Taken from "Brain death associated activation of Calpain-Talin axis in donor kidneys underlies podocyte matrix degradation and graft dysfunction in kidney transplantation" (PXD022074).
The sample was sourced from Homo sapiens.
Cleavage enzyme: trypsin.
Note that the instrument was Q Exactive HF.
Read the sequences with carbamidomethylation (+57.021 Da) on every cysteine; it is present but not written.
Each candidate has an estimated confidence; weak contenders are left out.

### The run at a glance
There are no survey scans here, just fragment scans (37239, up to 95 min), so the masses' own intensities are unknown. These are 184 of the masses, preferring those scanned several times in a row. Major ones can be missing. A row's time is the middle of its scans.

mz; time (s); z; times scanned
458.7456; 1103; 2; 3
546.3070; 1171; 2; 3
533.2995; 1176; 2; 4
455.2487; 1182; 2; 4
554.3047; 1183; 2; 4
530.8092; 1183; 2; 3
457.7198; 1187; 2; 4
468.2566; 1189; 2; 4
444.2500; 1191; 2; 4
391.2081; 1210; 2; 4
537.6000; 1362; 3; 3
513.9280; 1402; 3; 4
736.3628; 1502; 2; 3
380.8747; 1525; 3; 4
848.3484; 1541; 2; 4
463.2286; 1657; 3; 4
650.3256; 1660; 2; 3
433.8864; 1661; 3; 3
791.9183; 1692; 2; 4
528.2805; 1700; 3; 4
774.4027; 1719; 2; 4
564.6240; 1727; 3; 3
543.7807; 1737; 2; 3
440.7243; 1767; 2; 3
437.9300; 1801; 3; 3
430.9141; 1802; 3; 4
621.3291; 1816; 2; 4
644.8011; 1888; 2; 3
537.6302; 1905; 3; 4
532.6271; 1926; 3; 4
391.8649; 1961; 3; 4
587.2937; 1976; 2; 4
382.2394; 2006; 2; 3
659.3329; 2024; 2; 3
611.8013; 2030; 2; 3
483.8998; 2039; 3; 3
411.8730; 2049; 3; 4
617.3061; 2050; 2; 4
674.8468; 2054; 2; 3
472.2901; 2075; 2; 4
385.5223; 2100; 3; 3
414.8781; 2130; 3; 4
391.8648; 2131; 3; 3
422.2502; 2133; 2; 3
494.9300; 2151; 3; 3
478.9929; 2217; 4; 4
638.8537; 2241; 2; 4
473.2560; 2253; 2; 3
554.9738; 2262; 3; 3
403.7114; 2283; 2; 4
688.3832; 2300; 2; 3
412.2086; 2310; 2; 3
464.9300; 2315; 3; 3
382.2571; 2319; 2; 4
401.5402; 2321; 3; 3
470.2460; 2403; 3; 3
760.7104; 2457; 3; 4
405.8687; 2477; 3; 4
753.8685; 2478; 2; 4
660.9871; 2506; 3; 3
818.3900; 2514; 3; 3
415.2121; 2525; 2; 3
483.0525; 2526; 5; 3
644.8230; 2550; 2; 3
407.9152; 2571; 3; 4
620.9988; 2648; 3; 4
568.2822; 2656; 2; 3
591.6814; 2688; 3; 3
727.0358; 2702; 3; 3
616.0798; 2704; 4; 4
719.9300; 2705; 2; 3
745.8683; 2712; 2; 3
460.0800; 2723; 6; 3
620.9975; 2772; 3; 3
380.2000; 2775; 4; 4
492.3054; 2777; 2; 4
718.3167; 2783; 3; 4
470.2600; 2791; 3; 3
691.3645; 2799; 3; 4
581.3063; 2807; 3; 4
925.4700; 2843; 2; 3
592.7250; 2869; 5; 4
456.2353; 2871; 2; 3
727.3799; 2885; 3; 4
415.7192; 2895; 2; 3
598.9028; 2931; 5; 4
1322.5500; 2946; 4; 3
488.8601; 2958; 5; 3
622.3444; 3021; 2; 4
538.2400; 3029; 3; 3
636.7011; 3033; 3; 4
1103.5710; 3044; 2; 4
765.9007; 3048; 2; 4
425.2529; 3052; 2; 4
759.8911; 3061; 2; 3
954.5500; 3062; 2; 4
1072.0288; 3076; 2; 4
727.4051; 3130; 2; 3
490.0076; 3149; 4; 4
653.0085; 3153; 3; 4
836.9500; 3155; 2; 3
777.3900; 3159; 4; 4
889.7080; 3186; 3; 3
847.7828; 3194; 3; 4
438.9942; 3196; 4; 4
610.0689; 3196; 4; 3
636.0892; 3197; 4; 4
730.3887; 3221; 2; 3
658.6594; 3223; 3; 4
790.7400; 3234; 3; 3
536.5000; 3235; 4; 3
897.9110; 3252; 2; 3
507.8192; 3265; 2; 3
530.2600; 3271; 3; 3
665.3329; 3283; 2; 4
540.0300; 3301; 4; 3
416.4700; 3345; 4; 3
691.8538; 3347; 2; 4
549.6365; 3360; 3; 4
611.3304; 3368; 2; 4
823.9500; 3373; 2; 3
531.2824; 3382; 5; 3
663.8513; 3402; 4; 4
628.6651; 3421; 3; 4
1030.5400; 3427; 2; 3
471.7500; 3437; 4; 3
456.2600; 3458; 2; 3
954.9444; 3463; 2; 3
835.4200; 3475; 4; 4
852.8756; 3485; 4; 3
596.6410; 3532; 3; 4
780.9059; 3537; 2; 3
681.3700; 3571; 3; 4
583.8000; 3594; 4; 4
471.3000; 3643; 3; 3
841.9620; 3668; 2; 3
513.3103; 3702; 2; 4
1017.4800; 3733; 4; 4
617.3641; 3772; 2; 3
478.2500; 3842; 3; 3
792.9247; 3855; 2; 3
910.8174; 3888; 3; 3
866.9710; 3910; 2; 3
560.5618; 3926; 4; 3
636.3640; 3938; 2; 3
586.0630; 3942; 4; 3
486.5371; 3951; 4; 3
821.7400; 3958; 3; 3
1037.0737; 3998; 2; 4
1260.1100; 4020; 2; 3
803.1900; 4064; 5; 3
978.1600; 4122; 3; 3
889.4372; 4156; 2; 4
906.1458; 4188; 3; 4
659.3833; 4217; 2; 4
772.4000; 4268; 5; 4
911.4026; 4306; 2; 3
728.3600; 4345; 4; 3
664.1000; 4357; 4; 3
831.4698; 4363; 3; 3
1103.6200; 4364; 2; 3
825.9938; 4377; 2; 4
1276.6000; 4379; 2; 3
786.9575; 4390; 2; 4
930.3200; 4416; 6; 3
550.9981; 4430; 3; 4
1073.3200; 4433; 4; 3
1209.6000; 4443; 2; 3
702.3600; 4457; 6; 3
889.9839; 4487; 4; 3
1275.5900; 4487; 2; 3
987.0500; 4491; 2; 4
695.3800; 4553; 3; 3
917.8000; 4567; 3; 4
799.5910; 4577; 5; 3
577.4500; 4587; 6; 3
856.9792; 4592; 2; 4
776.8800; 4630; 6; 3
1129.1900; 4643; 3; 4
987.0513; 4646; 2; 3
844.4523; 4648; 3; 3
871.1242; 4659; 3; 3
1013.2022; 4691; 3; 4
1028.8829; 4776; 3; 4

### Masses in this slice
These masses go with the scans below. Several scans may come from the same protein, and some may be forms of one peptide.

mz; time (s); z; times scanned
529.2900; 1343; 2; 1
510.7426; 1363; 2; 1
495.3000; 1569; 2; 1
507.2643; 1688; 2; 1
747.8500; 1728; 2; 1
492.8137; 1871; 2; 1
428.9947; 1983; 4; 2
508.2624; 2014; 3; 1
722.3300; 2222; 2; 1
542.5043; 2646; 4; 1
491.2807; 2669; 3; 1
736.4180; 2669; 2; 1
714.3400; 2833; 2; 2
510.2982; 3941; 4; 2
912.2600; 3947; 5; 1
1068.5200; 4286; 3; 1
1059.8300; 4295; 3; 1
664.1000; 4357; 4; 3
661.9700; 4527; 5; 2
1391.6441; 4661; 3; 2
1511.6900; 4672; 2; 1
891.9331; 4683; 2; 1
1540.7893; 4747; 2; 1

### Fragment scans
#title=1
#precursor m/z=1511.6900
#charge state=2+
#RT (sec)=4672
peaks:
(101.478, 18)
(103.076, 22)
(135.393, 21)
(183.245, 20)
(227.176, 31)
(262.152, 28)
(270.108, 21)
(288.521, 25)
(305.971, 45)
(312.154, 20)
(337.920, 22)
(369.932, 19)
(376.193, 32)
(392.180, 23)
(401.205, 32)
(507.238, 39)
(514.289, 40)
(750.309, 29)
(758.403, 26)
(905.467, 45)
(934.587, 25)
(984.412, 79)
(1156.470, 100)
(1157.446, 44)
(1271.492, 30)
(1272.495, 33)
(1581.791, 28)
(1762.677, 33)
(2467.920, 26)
Rank 1: LLASEIYDILQSSNMADGDSFNEMNSR picked at isotope +2, 0.50; alternatively LLASEIYDILQSSN[Deamidated]MADGDSFNEMNSR picked at isotope +1, 0.35
From: Armadillo repeat-containing protein 1 (ARMC1, Q9NVT9)
Assignments, assuming the first: 227.176 [b2+], 262.152 [y2+], 376.193 [y3+], 392.180 [internal-IYD], 401.205 [internal-LASE], 507.238 [y4+], 514.289 [b5+], 750.309 [y6+], 905.467 [b8+], 984.412 [y8+], 1156.470 [y10+], 1271.492 [y11+], 1272.495 [y11+ 13C]

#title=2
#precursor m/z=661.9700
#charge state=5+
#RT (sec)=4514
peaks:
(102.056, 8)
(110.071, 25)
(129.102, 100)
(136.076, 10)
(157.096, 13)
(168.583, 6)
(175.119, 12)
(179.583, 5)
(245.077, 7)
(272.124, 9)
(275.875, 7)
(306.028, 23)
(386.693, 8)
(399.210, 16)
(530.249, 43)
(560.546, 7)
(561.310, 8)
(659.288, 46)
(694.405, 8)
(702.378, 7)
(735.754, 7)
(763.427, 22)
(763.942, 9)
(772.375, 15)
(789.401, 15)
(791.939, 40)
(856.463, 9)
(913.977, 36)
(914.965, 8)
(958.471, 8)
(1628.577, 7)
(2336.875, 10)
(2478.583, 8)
Rank 1: LPHSVLLEIQKELLDYKGVGISVLEMSHR picked at isotope +2, 0.90
From: Phosphoserine aminotransferase (PSAT1, Q9Y617)
Assignments: 102.056 [imm E], 110.071 [imm H], 136.076 [imm Y], 175.119 [y1+], 386.693 [y6++], 399.210 [y3+], 530.249 [y4+], 659.288 [y5+], 694.405 [b12++], 772.375 [y6+], 958.471 [y8+]

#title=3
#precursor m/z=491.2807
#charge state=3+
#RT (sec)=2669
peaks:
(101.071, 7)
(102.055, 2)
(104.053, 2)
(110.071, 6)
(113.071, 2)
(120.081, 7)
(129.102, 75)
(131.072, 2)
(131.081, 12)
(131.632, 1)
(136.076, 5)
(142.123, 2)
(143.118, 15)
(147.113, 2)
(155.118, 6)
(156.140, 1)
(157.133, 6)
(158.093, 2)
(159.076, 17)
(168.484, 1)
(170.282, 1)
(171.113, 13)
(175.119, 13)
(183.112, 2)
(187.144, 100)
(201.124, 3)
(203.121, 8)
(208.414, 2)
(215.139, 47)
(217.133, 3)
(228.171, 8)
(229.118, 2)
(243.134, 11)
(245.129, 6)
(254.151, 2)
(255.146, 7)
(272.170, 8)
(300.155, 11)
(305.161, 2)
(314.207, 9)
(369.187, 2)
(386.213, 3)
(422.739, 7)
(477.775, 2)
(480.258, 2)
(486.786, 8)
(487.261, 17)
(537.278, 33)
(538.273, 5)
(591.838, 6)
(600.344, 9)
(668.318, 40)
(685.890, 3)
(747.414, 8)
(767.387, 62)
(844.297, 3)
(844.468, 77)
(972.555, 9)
Rank 1: TGLEVKPFITNPR, 0.99
From: Aspartoacylase (ASPA, P45381)
Assignments: 102.055 [imm E], 120.081 [imm F], 131.081 [a2+], 158.093 [y1-NH3+], 159.076 [b2+], 175.119 [y1+], 254.151 [b3-H2O+], 255.146 [y2-NH3+], 272.170 [y2+], 300.155 [internal-GLE], 369.187 [y3-NH3+], 386.213 [y3+], 422.739 [y7++], 477.775 [y8-H2O++], 486.786 [y8++], 487.261 [y4+], 600.344 [y5+], 685.890 [y12++], 747.414 [y6+], 844.468 [y7+], 972.555 [y8+]

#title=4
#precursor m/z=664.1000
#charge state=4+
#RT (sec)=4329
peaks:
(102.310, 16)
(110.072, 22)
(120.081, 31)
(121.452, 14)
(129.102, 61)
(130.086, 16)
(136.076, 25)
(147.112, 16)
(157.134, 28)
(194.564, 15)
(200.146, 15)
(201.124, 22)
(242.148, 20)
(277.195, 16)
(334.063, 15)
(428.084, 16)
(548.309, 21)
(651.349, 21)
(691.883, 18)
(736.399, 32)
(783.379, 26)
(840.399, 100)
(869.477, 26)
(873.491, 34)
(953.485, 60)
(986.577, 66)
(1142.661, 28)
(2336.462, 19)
Rank 1: not identified

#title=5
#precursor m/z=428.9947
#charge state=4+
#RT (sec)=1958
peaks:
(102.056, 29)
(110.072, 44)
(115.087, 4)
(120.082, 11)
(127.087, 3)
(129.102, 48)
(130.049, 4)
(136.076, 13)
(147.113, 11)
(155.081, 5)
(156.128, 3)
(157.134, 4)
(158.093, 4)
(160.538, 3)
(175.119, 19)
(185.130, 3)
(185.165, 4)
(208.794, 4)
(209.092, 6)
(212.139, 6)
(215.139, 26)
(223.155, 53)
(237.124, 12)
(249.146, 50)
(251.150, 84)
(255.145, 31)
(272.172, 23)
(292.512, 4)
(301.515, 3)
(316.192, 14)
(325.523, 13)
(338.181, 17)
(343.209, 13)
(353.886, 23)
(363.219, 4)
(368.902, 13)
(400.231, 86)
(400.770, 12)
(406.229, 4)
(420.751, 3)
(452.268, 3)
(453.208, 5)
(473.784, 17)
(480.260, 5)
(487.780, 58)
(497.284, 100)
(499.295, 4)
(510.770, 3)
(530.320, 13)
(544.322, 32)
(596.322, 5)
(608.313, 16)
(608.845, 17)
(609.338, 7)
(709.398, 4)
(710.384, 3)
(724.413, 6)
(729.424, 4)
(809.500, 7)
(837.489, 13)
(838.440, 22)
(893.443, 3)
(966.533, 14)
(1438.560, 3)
Rank 1: HLKPGDRVAIEPGAPR, 0.99
From: Sorbitol dehydrogenase (SORD, Q00796)
Assignments: 102.056 [imm E], 110.072 [imm H], 127.087 [b3+++], 155.081 [internal-PG], 157.134 [internal-AI-CO], 158.093 [y1-NH3+], 175.119 [y1+], 185.130 [internal-AI], 223.155 [a2+], 249.146 [y5++], 251.150 [b2+], 255.145 [y2-NH3+], 272.172 [y2+], 325.523 [b9+++], 343.209 [y3+], 363.219 [b10+++], 400.231 [y4+], 406.229 [b11+++], 480.260 [y5-NH3+], 487.780 [b9++], 497.284 [y5+], 544.322 [b10++], 608.313 [y6-H2O+], 608.845 [b11++]

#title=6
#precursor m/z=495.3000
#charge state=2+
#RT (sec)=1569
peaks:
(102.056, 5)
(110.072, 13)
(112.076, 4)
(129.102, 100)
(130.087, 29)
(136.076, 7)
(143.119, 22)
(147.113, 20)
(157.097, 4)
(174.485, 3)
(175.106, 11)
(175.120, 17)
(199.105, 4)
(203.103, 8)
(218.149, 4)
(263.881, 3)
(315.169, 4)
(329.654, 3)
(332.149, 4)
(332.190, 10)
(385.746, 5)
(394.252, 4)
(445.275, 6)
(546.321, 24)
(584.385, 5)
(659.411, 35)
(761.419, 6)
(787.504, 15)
Rank 1: TTKLTLNAK, 0.90
From: Aspartoacylase (ASPA, P45381)
Assignments: 129.102 [y1-H2O+], 130.087 [y1-NH3+], 147.113 [y1+], 175.106 [a2+], 203.103 [b2+], 218.149 [y2+], 315.169 [y3-NH3+], 332.190 [y3+], 385.746 [y7-NH3++], 394.252 [y7++], 445.275 [y4+], 546.321 [y5+], 659.411 [y6+], 787.504 [y7+]

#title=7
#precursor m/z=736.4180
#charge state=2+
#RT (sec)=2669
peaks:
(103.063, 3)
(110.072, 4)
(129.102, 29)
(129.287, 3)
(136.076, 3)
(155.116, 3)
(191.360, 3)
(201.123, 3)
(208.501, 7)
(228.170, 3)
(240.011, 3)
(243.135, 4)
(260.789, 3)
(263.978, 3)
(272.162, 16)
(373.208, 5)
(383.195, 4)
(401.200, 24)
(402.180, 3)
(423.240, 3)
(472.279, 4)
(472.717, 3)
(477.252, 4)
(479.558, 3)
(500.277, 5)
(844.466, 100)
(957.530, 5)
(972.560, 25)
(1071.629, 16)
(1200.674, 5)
Rank 1: TGLEVKPFITNPR, 0.90
From: Aspartoacylase (ASPA, P45381)
Assignments: 228.170 [internal-VK], 243.135 [internal-LE], 272.162 [b3+], 373.208 [a4+], 383.195 [b4-H2O+], 401.200 [b4+], 472.279 [a5+], 500.277 [b5+], 844.466 [y7+], 972.560 [y8+], 1071.629 [y9+], 1200.674 [b11+]

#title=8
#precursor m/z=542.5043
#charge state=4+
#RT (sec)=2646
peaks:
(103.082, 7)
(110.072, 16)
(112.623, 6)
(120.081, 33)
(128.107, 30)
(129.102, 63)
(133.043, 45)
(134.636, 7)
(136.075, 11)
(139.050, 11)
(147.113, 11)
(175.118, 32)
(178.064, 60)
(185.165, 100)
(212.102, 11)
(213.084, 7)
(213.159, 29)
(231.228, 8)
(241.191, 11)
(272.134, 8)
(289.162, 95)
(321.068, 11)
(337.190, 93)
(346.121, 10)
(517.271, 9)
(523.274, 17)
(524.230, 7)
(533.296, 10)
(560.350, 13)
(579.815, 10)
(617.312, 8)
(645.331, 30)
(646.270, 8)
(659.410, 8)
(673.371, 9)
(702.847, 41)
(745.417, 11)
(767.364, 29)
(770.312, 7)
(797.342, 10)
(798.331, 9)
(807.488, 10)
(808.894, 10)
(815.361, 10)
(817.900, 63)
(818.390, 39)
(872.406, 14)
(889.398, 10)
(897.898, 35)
Rank 1: VICCTEDMLEKDLRDNR, 0.99
From: Methylthioribose-1-phosphate isomerase (MRI1, Q9BV20)
Assignments: 133.043 [imm C(cam)], 175.118 [y1+], 185.165 [a2+], 213.159 [b2+], 272.134 [y2-NH3+], 289.162 [y2+], 321.068 [internal-CC], 337.190 [y5++], 346.121 [internal-TED], 523.274 [y8++], 579.815 [y9++], 645.331 [y10++], 673.371 [y5+], 702.847 [y11++], 767.364 [y12++], 808.894 [y13-H2O++], 817.900 [y13++], 889.398 [y14-NH3++], 897.898 [y14++]

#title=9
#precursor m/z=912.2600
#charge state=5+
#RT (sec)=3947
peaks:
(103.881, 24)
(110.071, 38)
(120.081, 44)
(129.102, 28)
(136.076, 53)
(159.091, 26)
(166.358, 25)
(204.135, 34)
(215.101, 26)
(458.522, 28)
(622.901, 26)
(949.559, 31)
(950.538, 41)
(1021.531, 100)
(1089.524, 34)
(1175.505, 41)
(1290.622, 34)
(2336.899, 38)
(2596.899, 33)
Rank 1: VDYPRDENGEIAAIIHPNLQDQDWKPLHPGDPMFLTLDGK picked at isotope +2, 0.50; alternatively VDYPRDENGEIAAIIHPN[Deamidated]LQDQDWKPLHPGDPMFLTLDGK picked at isotope +1, 0.05
From: Aspartoacylase (ASPA, P45381), if the peptide is right
Assignments, assuming the first: 110.071 [imm H], 120.081 [imm F], 129.102 [y1-H2O+], 136.076 [imm Y], 159.091 [imm W], 204.135 [y2+], 215.101 [b2+], 1021.531 [y9+], 1089.524 [y19-NH3++], 1175.505 [b10+], 1290.622 [y12+]

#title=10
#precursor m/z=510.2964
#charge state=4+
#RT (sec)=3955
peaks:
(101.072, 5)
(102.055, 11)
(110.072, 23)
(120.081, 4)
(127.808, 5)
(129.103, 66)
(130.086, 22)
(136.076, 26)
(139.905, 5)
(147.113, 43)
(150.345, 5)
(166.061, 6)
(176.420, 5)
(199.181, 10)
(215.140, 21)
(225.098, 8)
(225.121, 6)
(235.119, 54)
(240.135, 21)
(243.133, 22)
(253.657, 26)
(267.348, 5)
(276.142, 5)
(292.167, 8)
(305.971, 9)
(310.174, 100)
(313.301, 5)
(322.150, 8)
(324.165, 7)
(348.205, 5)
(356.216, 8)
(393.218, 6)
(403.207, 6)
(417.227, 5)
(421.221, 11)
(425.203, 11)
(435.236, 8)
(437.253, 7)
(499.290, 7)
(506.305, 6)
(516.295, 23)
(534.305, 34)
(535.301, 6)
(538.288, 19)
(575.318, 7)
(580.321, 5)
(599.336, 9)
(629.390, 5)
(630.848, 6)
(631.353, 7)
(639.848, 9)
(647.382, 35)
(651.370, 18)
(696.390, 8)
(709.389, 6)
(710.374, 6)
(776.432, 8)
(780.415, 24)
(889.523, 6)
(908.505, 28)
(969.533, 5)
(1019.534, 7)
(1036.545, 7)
Rank 1: LPHSVLLEIQKELLDYK, 0.99
From: Phosphoserine aminotransferase (PSAT1, Q9Y617)
Assignments: 101.072 [imm Q], 102.055 [imm E], 110.072 [imm H], 129.103 [y1-H2O+], 130.086 [y1-NH3+], 136.076 [imm Y], 147.113 [y1+], 215.140 [internal-LE-CO], 225.098 [internal-HS], 225.121 [internal-LE-H2O], 235.119 [internal-PH], 243.133 [internal-LE], 292.167 [y2-H2O+], 310.174 [y2+], 322.150 [internal-PHS], 324.165 [internal-HSV], 348.205 [b3+], 356.216 [internal-LLE], 417.227 [b4-H2O+], 421.221 [internal-PHSV], 425.203 [y3+], 435.236 [b4+], 437.253 [internal-HSVL], 499.290 [internal-EIQK], 506.305 [a5+], 516.295 [b5-H2O+], 534.305 [b5+], 538.288 [y4+], 575.318 [y9++], 630.848 [y10-H2O++], 631.353 [b16+++], 639.848 [y10++], 647.382 [b6+], 651.370 [y5+], 696.390 [y11++], 780.415 [y6+], 889.523 [b8+], 908.505 [y7+], 1019.534 [y8-NH3+]

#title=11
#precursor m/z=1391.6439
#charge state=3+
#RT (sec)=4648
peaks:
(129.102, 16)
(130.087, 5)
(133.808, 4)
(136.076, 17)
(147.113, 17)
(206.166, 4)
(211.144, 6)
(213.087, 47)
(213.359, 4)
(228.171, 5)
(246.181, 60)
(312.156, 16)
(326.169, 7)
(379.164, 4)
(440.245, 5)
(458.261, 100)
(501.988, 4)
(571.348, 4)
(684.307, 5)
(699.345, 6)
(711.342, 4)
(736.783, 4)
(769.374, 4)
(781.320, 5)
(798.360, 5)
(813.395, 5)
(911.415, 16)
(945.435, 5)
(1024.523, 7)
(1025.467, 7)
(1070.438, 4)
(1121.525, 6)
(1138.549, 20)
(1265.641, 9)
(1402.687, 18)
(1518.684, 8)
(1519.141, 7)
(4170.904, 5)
Rank 1: IPDPSTWNLNPDASYVYYCANETVHGVEFDFIPDVK, 0.90
From: Phosphoserine aminotransferase (PSAT1, Q9Y617)
Assignments: 129.102 [y1-H2O+], 130.087 [y1-NH3+], 136.076 [imm Y], 147.113 [y1+], 211.144 [b2+], 213.087 [internal-PD], 228.171 [y2-H2O+], 246.181 [y2+], 312.156 [internal-PDV], 326.169 [b3+], 440.245 [y4-H2O+], 458.261 [y4+], 571.348 [y5+], 699.345 [internal-PSTWNL], 911.415 [b8+], 1024.523 [b9+], 1121.525 [b10-NH3+], 1138.549 [b10+], 1265.641 [y11+], 1402.687 [y12+]

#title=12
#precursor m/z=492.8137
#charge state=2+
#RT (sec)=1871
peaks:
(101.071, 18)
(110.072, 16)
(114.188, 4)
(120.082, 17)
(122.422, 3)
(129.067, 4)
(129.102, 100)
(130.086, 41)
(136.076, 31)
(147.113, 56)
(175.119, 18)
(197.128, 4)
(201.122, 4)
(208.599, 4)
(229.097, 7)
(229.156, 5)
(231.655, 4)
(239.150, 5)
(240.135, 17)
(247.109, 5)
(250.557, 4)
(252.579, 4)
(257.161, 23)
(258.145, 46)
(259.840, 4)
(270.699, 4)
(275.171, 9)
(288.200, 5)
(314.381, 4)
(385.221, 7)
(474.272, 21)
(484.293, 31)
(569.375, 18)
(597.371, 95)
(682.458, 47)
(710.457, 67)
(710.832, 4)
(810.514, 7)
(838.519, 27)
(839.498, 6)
Rank 1: IRDVLIQK, 0.80
Assignments: 101.071 [imm Q], 129.102 [y1-H2O+], 130.086 [y1-NH3+], 147.113 [y1+], 257.161 [y2-H2O+], 258.145 [y2-NH3+], 275.171 [y2+], 385.221 [b3+], 484.293 [b4+], 569.375 [a5+], 597.371 [b5+], 682.458 [a6+], 710.457 [b6+], 838.519 [b7+]

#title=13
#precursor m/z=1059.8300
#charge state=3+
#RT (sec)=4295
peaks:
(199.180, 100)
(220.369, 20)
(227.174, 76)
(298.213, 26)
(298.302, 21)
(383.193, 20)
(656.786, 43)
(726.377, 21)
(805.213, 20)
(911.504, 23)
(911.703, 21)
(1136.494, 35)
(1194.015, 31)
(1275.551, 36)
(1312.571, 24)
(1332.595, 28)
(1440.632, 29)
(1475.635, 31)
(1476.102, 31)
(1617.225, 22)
Rank 1: LLASEIYDILQSSNMADGDSFNEMNSRR picked at isotope +1, 0.60
From: Armadillo repeat-containing protein 1 (ARMC1, Q9NVT9), if the peptide is right
Assignments: 199.180 [a2+], 227.174 [b2+], 298.213 [b3+], 656.786 [y11++], 1136.494 [y20++], 1194.015 [y21++], 1275.551 [y22++], 1312.571 [y11+], 1475.635 [y26++]

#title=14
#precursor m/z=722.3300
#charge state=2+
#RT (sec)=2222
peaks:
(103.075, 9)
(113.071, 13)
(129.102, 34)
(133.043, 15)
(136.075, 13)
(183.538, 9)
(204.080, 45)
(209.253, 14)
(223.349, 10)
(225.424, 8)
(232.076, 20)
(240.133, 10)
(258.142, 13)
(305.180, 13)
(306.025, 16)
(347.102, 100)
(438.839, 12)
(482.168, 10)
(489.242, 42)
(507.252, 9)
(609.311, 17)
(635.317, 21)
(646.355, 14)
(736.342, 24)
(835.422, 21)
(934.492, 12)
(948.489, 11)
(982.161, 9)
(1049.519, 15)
Rank 1: CADYVVTGAW[Oxidation]SAK, 0.90
From: Phosphoserine aminotransferase (PSAT1, Q9Y617)
Assignments: 129.102 [y1-H2O+], 133.043 [a1+], 136.075 [imm Y], 204.080 [a2+], 232.076 [b2+], 240.133 [internal-VTG-H2O], 258.142 [internal-VTG], 305.180 [y3+], 347.102 [b3+], 489.242 [y4-H2O+], 507.252 [y4+], 635.317 [y6+], 835.422 [y8+], 934.492 [y9+]

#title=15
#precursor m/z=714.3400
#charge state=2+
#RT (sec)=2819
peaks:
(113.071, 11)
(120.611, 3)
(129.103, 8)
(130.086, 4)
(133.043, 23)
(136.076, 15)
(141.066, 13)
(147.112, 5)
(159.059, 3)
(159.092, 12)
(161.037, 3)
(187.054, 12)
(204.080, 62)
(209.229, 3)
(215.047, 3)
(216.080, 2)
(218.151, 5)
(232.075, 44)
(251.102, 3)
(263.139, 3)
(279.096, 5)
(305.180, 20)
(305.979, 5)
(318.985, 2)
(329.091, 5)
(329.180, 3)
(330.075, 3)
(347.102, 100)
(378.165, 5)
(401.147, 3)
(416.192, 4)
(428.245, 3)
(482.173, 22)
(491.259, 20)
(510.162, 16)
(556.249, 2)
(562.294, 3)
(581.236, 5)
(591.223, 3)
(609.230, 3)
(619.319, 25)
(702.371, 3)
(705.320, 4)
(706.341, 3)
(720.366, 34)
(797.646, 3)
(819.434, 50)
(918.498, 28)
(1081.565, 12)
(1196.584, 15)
Compared with scan 14, this peptide measures about 15.98 Da lighter. Recurring here: scan 14's b2+, b3+ and y3+. Moved by the same mass: that scan's y8+ to 819.434, y9+ to 918.498.
Rank 1: CADYVVTGAWSAK, 0.90
From: Phosphoserine aminotransferase (PSAT1, Q9Y617)
Assignments: 129.103 [y1-H2O+], 130.086 [y1-NH3+], 133.043 [a1+], 136.076 [imm Y], 147.112 [y1+], 159.092 [imm W], 204.080 [a2+], 218.151 [y2+], 232.075 [b2+], 251.102 [internal-DY-CO], 263.139 [internal-YV], 279.096 [internal-DY], 305.180 [y3+], 329.091 [b3-H2O+], 329.180 [internal-VTGA], 347.102 [b3+], 378.165 [internal-DYV], 416.192 [internal-TGAW], 491.259 [y4+], 510.162 [b4+], 562.294 [y5+], 581.236 [a5+], 591.223 [b5-H2O+], 609.230 [b5+], 619.319 [y6+], 705.320 [precursor-H2O++], 720.366 [y7+], 819.434 [y8+], 918.498 [y9+], 1081.565 [y10+], 1196.584 [y11+]

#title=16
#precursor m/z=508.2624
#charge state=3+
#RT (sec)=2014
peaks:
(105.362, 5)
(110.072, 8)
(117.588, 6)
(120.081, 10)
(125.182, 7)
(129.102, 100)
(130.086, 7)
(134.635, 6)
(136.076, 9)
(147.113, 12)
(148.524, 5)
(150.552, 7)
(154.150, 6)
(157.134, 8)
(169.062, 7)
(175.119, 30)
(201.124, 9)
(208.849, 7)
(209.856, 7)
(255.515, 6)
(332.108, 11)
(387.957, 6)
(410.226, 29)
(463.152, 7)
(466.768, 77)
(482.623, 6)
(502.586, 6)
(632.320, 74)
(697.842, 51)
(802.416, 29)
Rank 1: KMSEDLPYEVRR, 0.90
From: Aspartoacylase (ASPA, P45381)
Assignments: 136.076 [imm Y], 175.119 [y1+], 332.108 [internal-SED], 410.226 [y6++], 463.152 [internal-MSED], 466.768 [y7++], 502.586 [precursor-NH3+++], 632.320 [y10++], 697.842 [y11++], 802.416 [y6-NH3+]

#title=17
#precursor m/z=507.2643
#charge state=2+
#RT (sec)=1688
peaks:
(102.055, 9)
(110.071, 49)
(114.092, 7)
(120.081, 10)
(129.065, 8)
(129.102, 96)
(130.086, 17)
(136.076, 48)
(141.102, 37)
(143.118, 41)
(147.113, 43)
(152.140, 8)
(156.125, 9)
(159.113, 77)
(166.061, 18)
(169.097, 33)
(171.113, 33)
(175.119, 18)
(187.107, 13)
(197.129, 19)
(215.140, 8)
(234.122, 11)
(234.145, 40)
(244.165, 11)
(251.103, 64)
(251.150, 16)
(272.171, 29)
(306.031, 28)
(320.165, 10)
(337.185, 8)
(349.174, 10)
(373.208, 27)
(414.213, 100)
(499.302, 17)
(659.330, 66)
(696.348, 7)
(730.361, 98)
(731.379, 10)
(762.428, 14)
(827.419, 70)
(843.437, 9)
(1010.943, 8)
Rank 1: SVPACQVPR, 0.99
From: Ribonuclease P protein subunit p38 (RPP38, P78345)
Assignments: 159.113 [a2+], 169.097 [b2-H2O+], 175.119 [y1+], 187.107 [b2+], 197.129 [internal-VP], 272.171 [y2+], 337.185 [b4-H2O+], 414.213 [y7++], 499.302 [y4+], 659.330 [y5+], 730.361 [y6+], 827.419 [y7+]

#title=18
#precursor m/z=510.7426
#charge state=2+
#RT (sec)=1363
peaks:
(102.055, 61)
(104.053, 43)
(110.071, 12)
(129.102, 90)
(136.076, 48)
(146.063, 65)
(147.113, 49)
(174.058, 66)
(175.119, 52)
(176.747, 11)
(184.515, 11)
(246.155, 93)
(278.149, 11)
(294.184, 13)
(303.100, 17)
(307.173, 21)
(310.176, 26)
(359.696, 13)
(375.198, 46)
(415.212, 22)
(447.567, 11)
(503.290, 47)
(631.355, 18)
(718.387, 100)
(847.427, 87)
Rank 1: [Acetyl]-MESQKEAR, 0.99
From: tRNA-uridine aminocarboxypropyltransferase 2 (DTWD2, Q8NBA8)
Assignments: 102.055 [imm E], 104.053 [imm M], 146.063 [a1+], 174.058 [b1+], 175.119 [y1+], 246.155 [y2+], 303.100 [b2+], 307.173 [y5-H2O++], 359.696 [y6++], 375.198 [y3+], 415.212 [y7-H2O++], 503.290 [y4+], 631.355 [y5+], 718.387 [y6+], 847.427 [y7+]

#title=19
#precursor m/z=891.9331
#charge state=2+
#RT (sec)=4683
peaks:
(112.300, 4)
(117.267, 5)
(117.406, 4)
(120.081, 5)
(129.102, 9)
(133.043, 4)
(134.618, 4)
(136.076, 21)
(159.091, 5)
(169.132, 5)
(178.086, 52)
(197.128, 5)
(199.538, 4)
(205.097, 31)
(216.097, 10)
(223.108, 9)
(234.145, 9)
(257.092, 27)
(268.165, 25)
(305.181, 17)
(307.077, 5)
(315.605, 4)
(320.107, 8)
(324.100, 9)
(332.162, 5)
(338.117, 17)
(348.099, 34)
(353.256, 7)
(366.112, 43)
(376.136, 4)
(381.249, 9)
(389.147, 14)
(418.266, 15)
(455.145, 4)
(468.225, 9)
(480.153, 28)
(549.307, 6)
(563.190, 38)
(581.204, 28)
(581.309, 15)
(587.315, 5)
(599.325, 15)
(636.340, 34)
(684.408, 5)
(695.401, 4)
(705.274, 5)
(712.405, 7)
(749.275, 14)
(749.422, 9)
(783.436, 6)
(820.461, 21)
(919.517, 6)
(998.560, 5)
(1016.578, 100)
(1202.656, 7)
Rank 1: [Acetyl]-YCNTWPVAISMLASK, 0.90
From: Sorbitol dehydrogenase (SORD, Q00796)
Assignments: 129.102 [y1-H2O+], 133.043 [imm C(cam)], 136.076 [imm Y], 159.091 [imm W], 169.132 [internal-PV-CO], 178.086 [a1+], 197.128 [internal-PV], 216.097 [internal-NT], 234.145 [y2+], 268.165 [internal-PVA], 305.181 [y3+], 332.162 [internal-ISM], 338.117 [a2+], 348.099 [b2-H2O+], 366.112 [b2+], 381.249 [internal-PVAI], 418.266 [y4+], 480.153 [b3+], 549.307 [y5+], 563.190 [b4-H2O+], 581.204 [b4+], 599.325 [internal-PVAISM], 636.340 [y6+], 749.275 [b5-H2O+], 749.422 [y7+], 820.461 [y8+], 919.517 [y9+], 998.560 [y10-H2O+], 1016.578 [y10+], 1202.656 [y11+]

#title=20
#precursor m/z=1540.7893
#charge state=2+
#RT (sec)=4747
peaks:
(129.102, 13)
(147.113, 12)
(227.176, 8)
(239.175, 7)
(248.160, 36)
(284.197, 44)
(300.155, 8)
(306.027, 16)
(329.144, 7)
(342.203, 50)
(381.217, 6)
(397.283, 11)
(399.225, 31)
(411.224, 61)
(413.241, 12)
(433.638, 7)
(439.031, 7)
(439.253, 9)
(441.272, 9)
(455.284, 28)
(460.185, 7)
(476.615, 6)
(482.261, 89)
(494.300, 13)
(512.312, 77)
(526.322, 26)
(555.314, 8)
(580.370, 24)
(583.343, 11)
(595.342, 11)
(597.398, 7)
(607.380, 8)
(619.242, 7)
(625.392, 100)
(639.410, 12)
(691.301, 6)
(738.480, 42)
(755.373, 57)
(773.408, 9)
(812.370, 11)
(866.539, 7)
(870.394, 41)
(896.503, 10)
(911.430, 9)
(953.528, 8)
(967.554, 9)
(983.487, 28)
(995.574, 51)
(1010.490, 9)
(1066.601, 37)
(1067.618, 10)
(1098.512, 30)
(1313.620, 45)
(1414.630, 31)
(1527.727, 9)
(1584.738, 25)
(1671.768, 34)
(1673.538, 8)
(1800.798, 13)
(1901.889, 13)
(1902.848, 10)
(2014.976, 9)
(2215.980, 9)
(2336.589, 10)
Rank 1: AVILDLLQEALTESGLTSQDIDCIAYTK, 0.99
From: tRNA N6-adenosine threonylcarbamoyltransferase (OSGEP, Q9NPF4)
Assignments: 129.102 [y1-H2O+], 147.113 [y1+], 227.176 [internal-IL], 248.160 [y2+], 284.197 [b3+], 329.144 [internal-QEA], 342.203 [internal-ILD], 397.283 [b4+], 411.224 [y3+], 441.272 [internal-VILD], 455.284 [internal-ILDL], 460.185 [internal-DCIA], 482.261 [y4+], 494.300 [b5-H2O+], 512.312 [b5+], 595.342 [y5+], 597.398 [a6+], 607.380 [b6-H2O+], 625.392 [b6+], 738.480 [b7+], 755.373 [y6+], 866.539 [b8+], 870.394 [y7+], 983.487 [y8+], 995.574 [b9+], 1066.601 [b10+], 1098.512 [y9+], 1313.620 [y11+], 1414.630 [y12+], 1527.727 [y13+], 1584.738 [y14+], 1671.768 [y15+], 1800.798 [y16+], 1901.889 [y17+], 2014.976 [y18+]

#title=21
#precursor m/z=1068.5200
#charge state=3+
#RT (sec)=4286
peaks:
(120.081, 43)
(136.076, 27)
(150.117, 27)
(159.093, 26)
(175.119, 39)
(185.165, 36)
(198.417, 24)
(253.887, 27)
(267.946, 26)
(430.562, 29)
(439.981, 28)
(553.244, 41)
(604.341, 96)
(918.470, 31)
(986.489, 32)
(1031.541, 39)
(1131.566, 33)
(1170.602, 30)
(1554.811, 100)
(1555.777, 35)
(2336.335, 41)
Rank 1: no confident match

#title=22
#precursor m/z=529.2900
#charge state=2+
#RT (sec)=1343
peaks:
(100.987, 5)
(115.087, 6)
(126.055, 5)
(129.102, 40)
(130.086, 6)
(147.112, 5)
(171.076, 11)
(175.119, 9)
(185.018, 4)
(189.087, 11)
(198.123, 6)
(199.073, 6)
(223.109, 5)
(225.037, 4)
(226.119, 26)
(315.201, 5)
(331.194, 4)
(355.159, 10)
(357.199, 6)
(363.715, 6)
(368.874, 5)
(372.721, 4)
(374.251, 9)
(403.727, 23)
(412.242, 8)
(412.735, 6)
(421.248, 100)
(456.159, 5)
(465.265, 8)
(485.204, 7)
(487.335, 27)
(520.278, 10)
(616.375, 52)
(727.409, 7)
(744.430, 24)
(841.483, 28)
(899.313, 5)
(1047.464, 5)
Rank 1: ESPQEIARK, 0.90
From: Sorbitol dehydrogenase (SORD, Q00796)
Assignments: 129.102 [y1-H2O+], 130.086 [y1-NH3+], 147.112 [y1+], 189.087 [a2+], 198.123 [internal-PQ-CO], 199.073 [b2-H2O+], 226.119 [internal-PQ], 355.159 [internal-PQE], 363.715 [y6-H2O++], 372.721 [y6++], 374.251 [y3+], 412.242 [y7-H2O++], 412.735 [y7-NH3++], 421.248 [y7++], 487.335 [y4+], 520.278 [precursor-H2O++], 616.375 [y5+], 727.409 [y6-NH3+], 744.430 [y6+], 841.483 [y7+]

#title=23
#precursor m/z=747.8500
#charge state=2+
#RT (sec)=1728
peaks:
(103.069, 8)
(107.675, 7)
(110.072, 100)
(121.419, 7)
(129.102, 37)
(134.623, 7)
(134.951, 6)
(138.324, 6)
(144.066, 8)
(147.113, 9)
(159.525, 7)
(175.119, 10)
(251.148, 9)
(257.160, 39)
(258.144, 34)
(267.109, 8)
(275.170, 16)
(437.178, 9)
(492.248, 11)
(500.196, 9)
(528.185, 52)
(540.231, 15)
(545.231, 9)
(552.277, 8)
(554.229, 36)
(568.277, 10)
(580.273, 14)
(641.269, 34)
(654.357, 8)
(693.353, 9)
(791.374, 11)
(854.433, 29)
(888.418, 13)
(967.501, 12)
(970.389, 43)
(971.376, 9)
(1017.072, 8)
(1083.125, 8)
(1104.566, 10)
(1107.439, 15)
Rank 1: [Acetyl]-TSCHIAEEHIQK, 0.90
From: Aspartoacylase (ASPA, P45381)
Assignments: 110.072 [imm H], 129.102 [y1-H2O+], 144.066 [b1+], 147.113 [y1+], 251.148 [internal-HI], 257.160 [y2-H2O+], 258.144 [y2-NH3+], 267.109 [internal-EH], 275.170 [y2+], 528.185 [b4+], 554.229 [b9++], 641.269 [b5+], 654.357 [y5+], 854.433 [y7+], 970.389 [b8+], 1104.566 [y9+], 1107.439 [b9+]

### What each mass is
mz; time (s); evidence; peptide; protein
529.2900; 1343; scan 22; ESPQEIARK; SORD
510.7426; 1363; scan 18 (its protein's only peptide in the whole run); [Acetyl]-MESQKEAR; DTWD2 (rests on one peptide)
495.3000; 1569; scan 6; TTKLTLNAK; ASPA
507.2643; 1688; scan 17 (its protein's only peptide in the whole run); SVPACQVPR; RPP38 (rests on one peptide)
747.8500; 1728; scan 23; [Acetyl]-TSCHIAEEHIQK; ASPA
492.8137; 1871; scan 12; IRDVLIQK (uncertain); -
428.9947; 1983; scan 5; HLKPGDRVAIEPGAPR; SORD
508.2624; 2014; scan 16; KMSEDLPYEVRR; ASPA
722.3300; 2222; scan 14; CADYVVTGAW[Oxidation]SAK; PSAT1
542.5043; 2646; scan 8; VICCTEDMLEKDLRDNR; MRI1
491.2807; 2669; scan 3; TGLEVKPFITNPR; ASPA
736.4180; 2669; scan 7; TGLEVKPFITNPR; ASPA
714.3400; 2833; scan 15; CADYVVTGAWSAK; PSAT1
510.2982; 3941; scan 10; LPHSVLLEIQKELLDYK; PSAT1
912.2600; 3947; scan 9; VDYPRDENGEIAAIIHPNLQDQDWKPLHPGDPMFLTLDGK picked at isotope +2 (only a guess); ASPA, if the peptide is right
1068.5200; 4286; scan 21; unknown; -
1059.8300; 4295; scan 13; LLASEIYDILQSSNMADGDSFNEMNSRR picked at isotope +1 (uncertain); ARMC1, if the peptide is right
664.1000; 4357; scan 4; unknown; -
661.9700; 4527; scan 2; LPHSVLLEIQKELLDYKGVGISVLEMSHR picked at isotope +2; PSAT1
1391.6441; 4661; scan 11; IPDPSTWNLNPDASYVYYCANETVHGVEFDFIPDVK; PSAT1
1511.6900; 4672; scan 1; LLASEIYDILQSSNMADGDSFNEMNSR picked at isotope +2 (uncertain); ARMC1
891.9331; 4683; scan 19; [Acetyl]-YCNTWPVAISMLASK; SORD
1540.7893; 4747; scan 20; AVILDLLQEALTESGLTSQDIDCIAYTK; OSGEP

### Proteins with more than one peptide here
- Scans 2, 10, 11, 14 and 15: 4 peptides of Phosphoserine aminotransferase (PSAT1, Q9Y617). These scans cover residues 17-45, 98-110 and 134-169 of its 370 residues.
- Scans 3, 6, 7, 16 and 23: 4 peptides of Aspartoacylase (ASPA, P45381). These scans cover residues 2-13, 44-56, 81-92 and 298-306 of its 313 residues. Scan 9 may belong here too.
- Scans 5, 19 and 22: 3 peptides of Sorbitol dehydrogenase (SORD, Q00796). These scans cover residues 85-100, 227-235 and 300-314 of its 357 residues.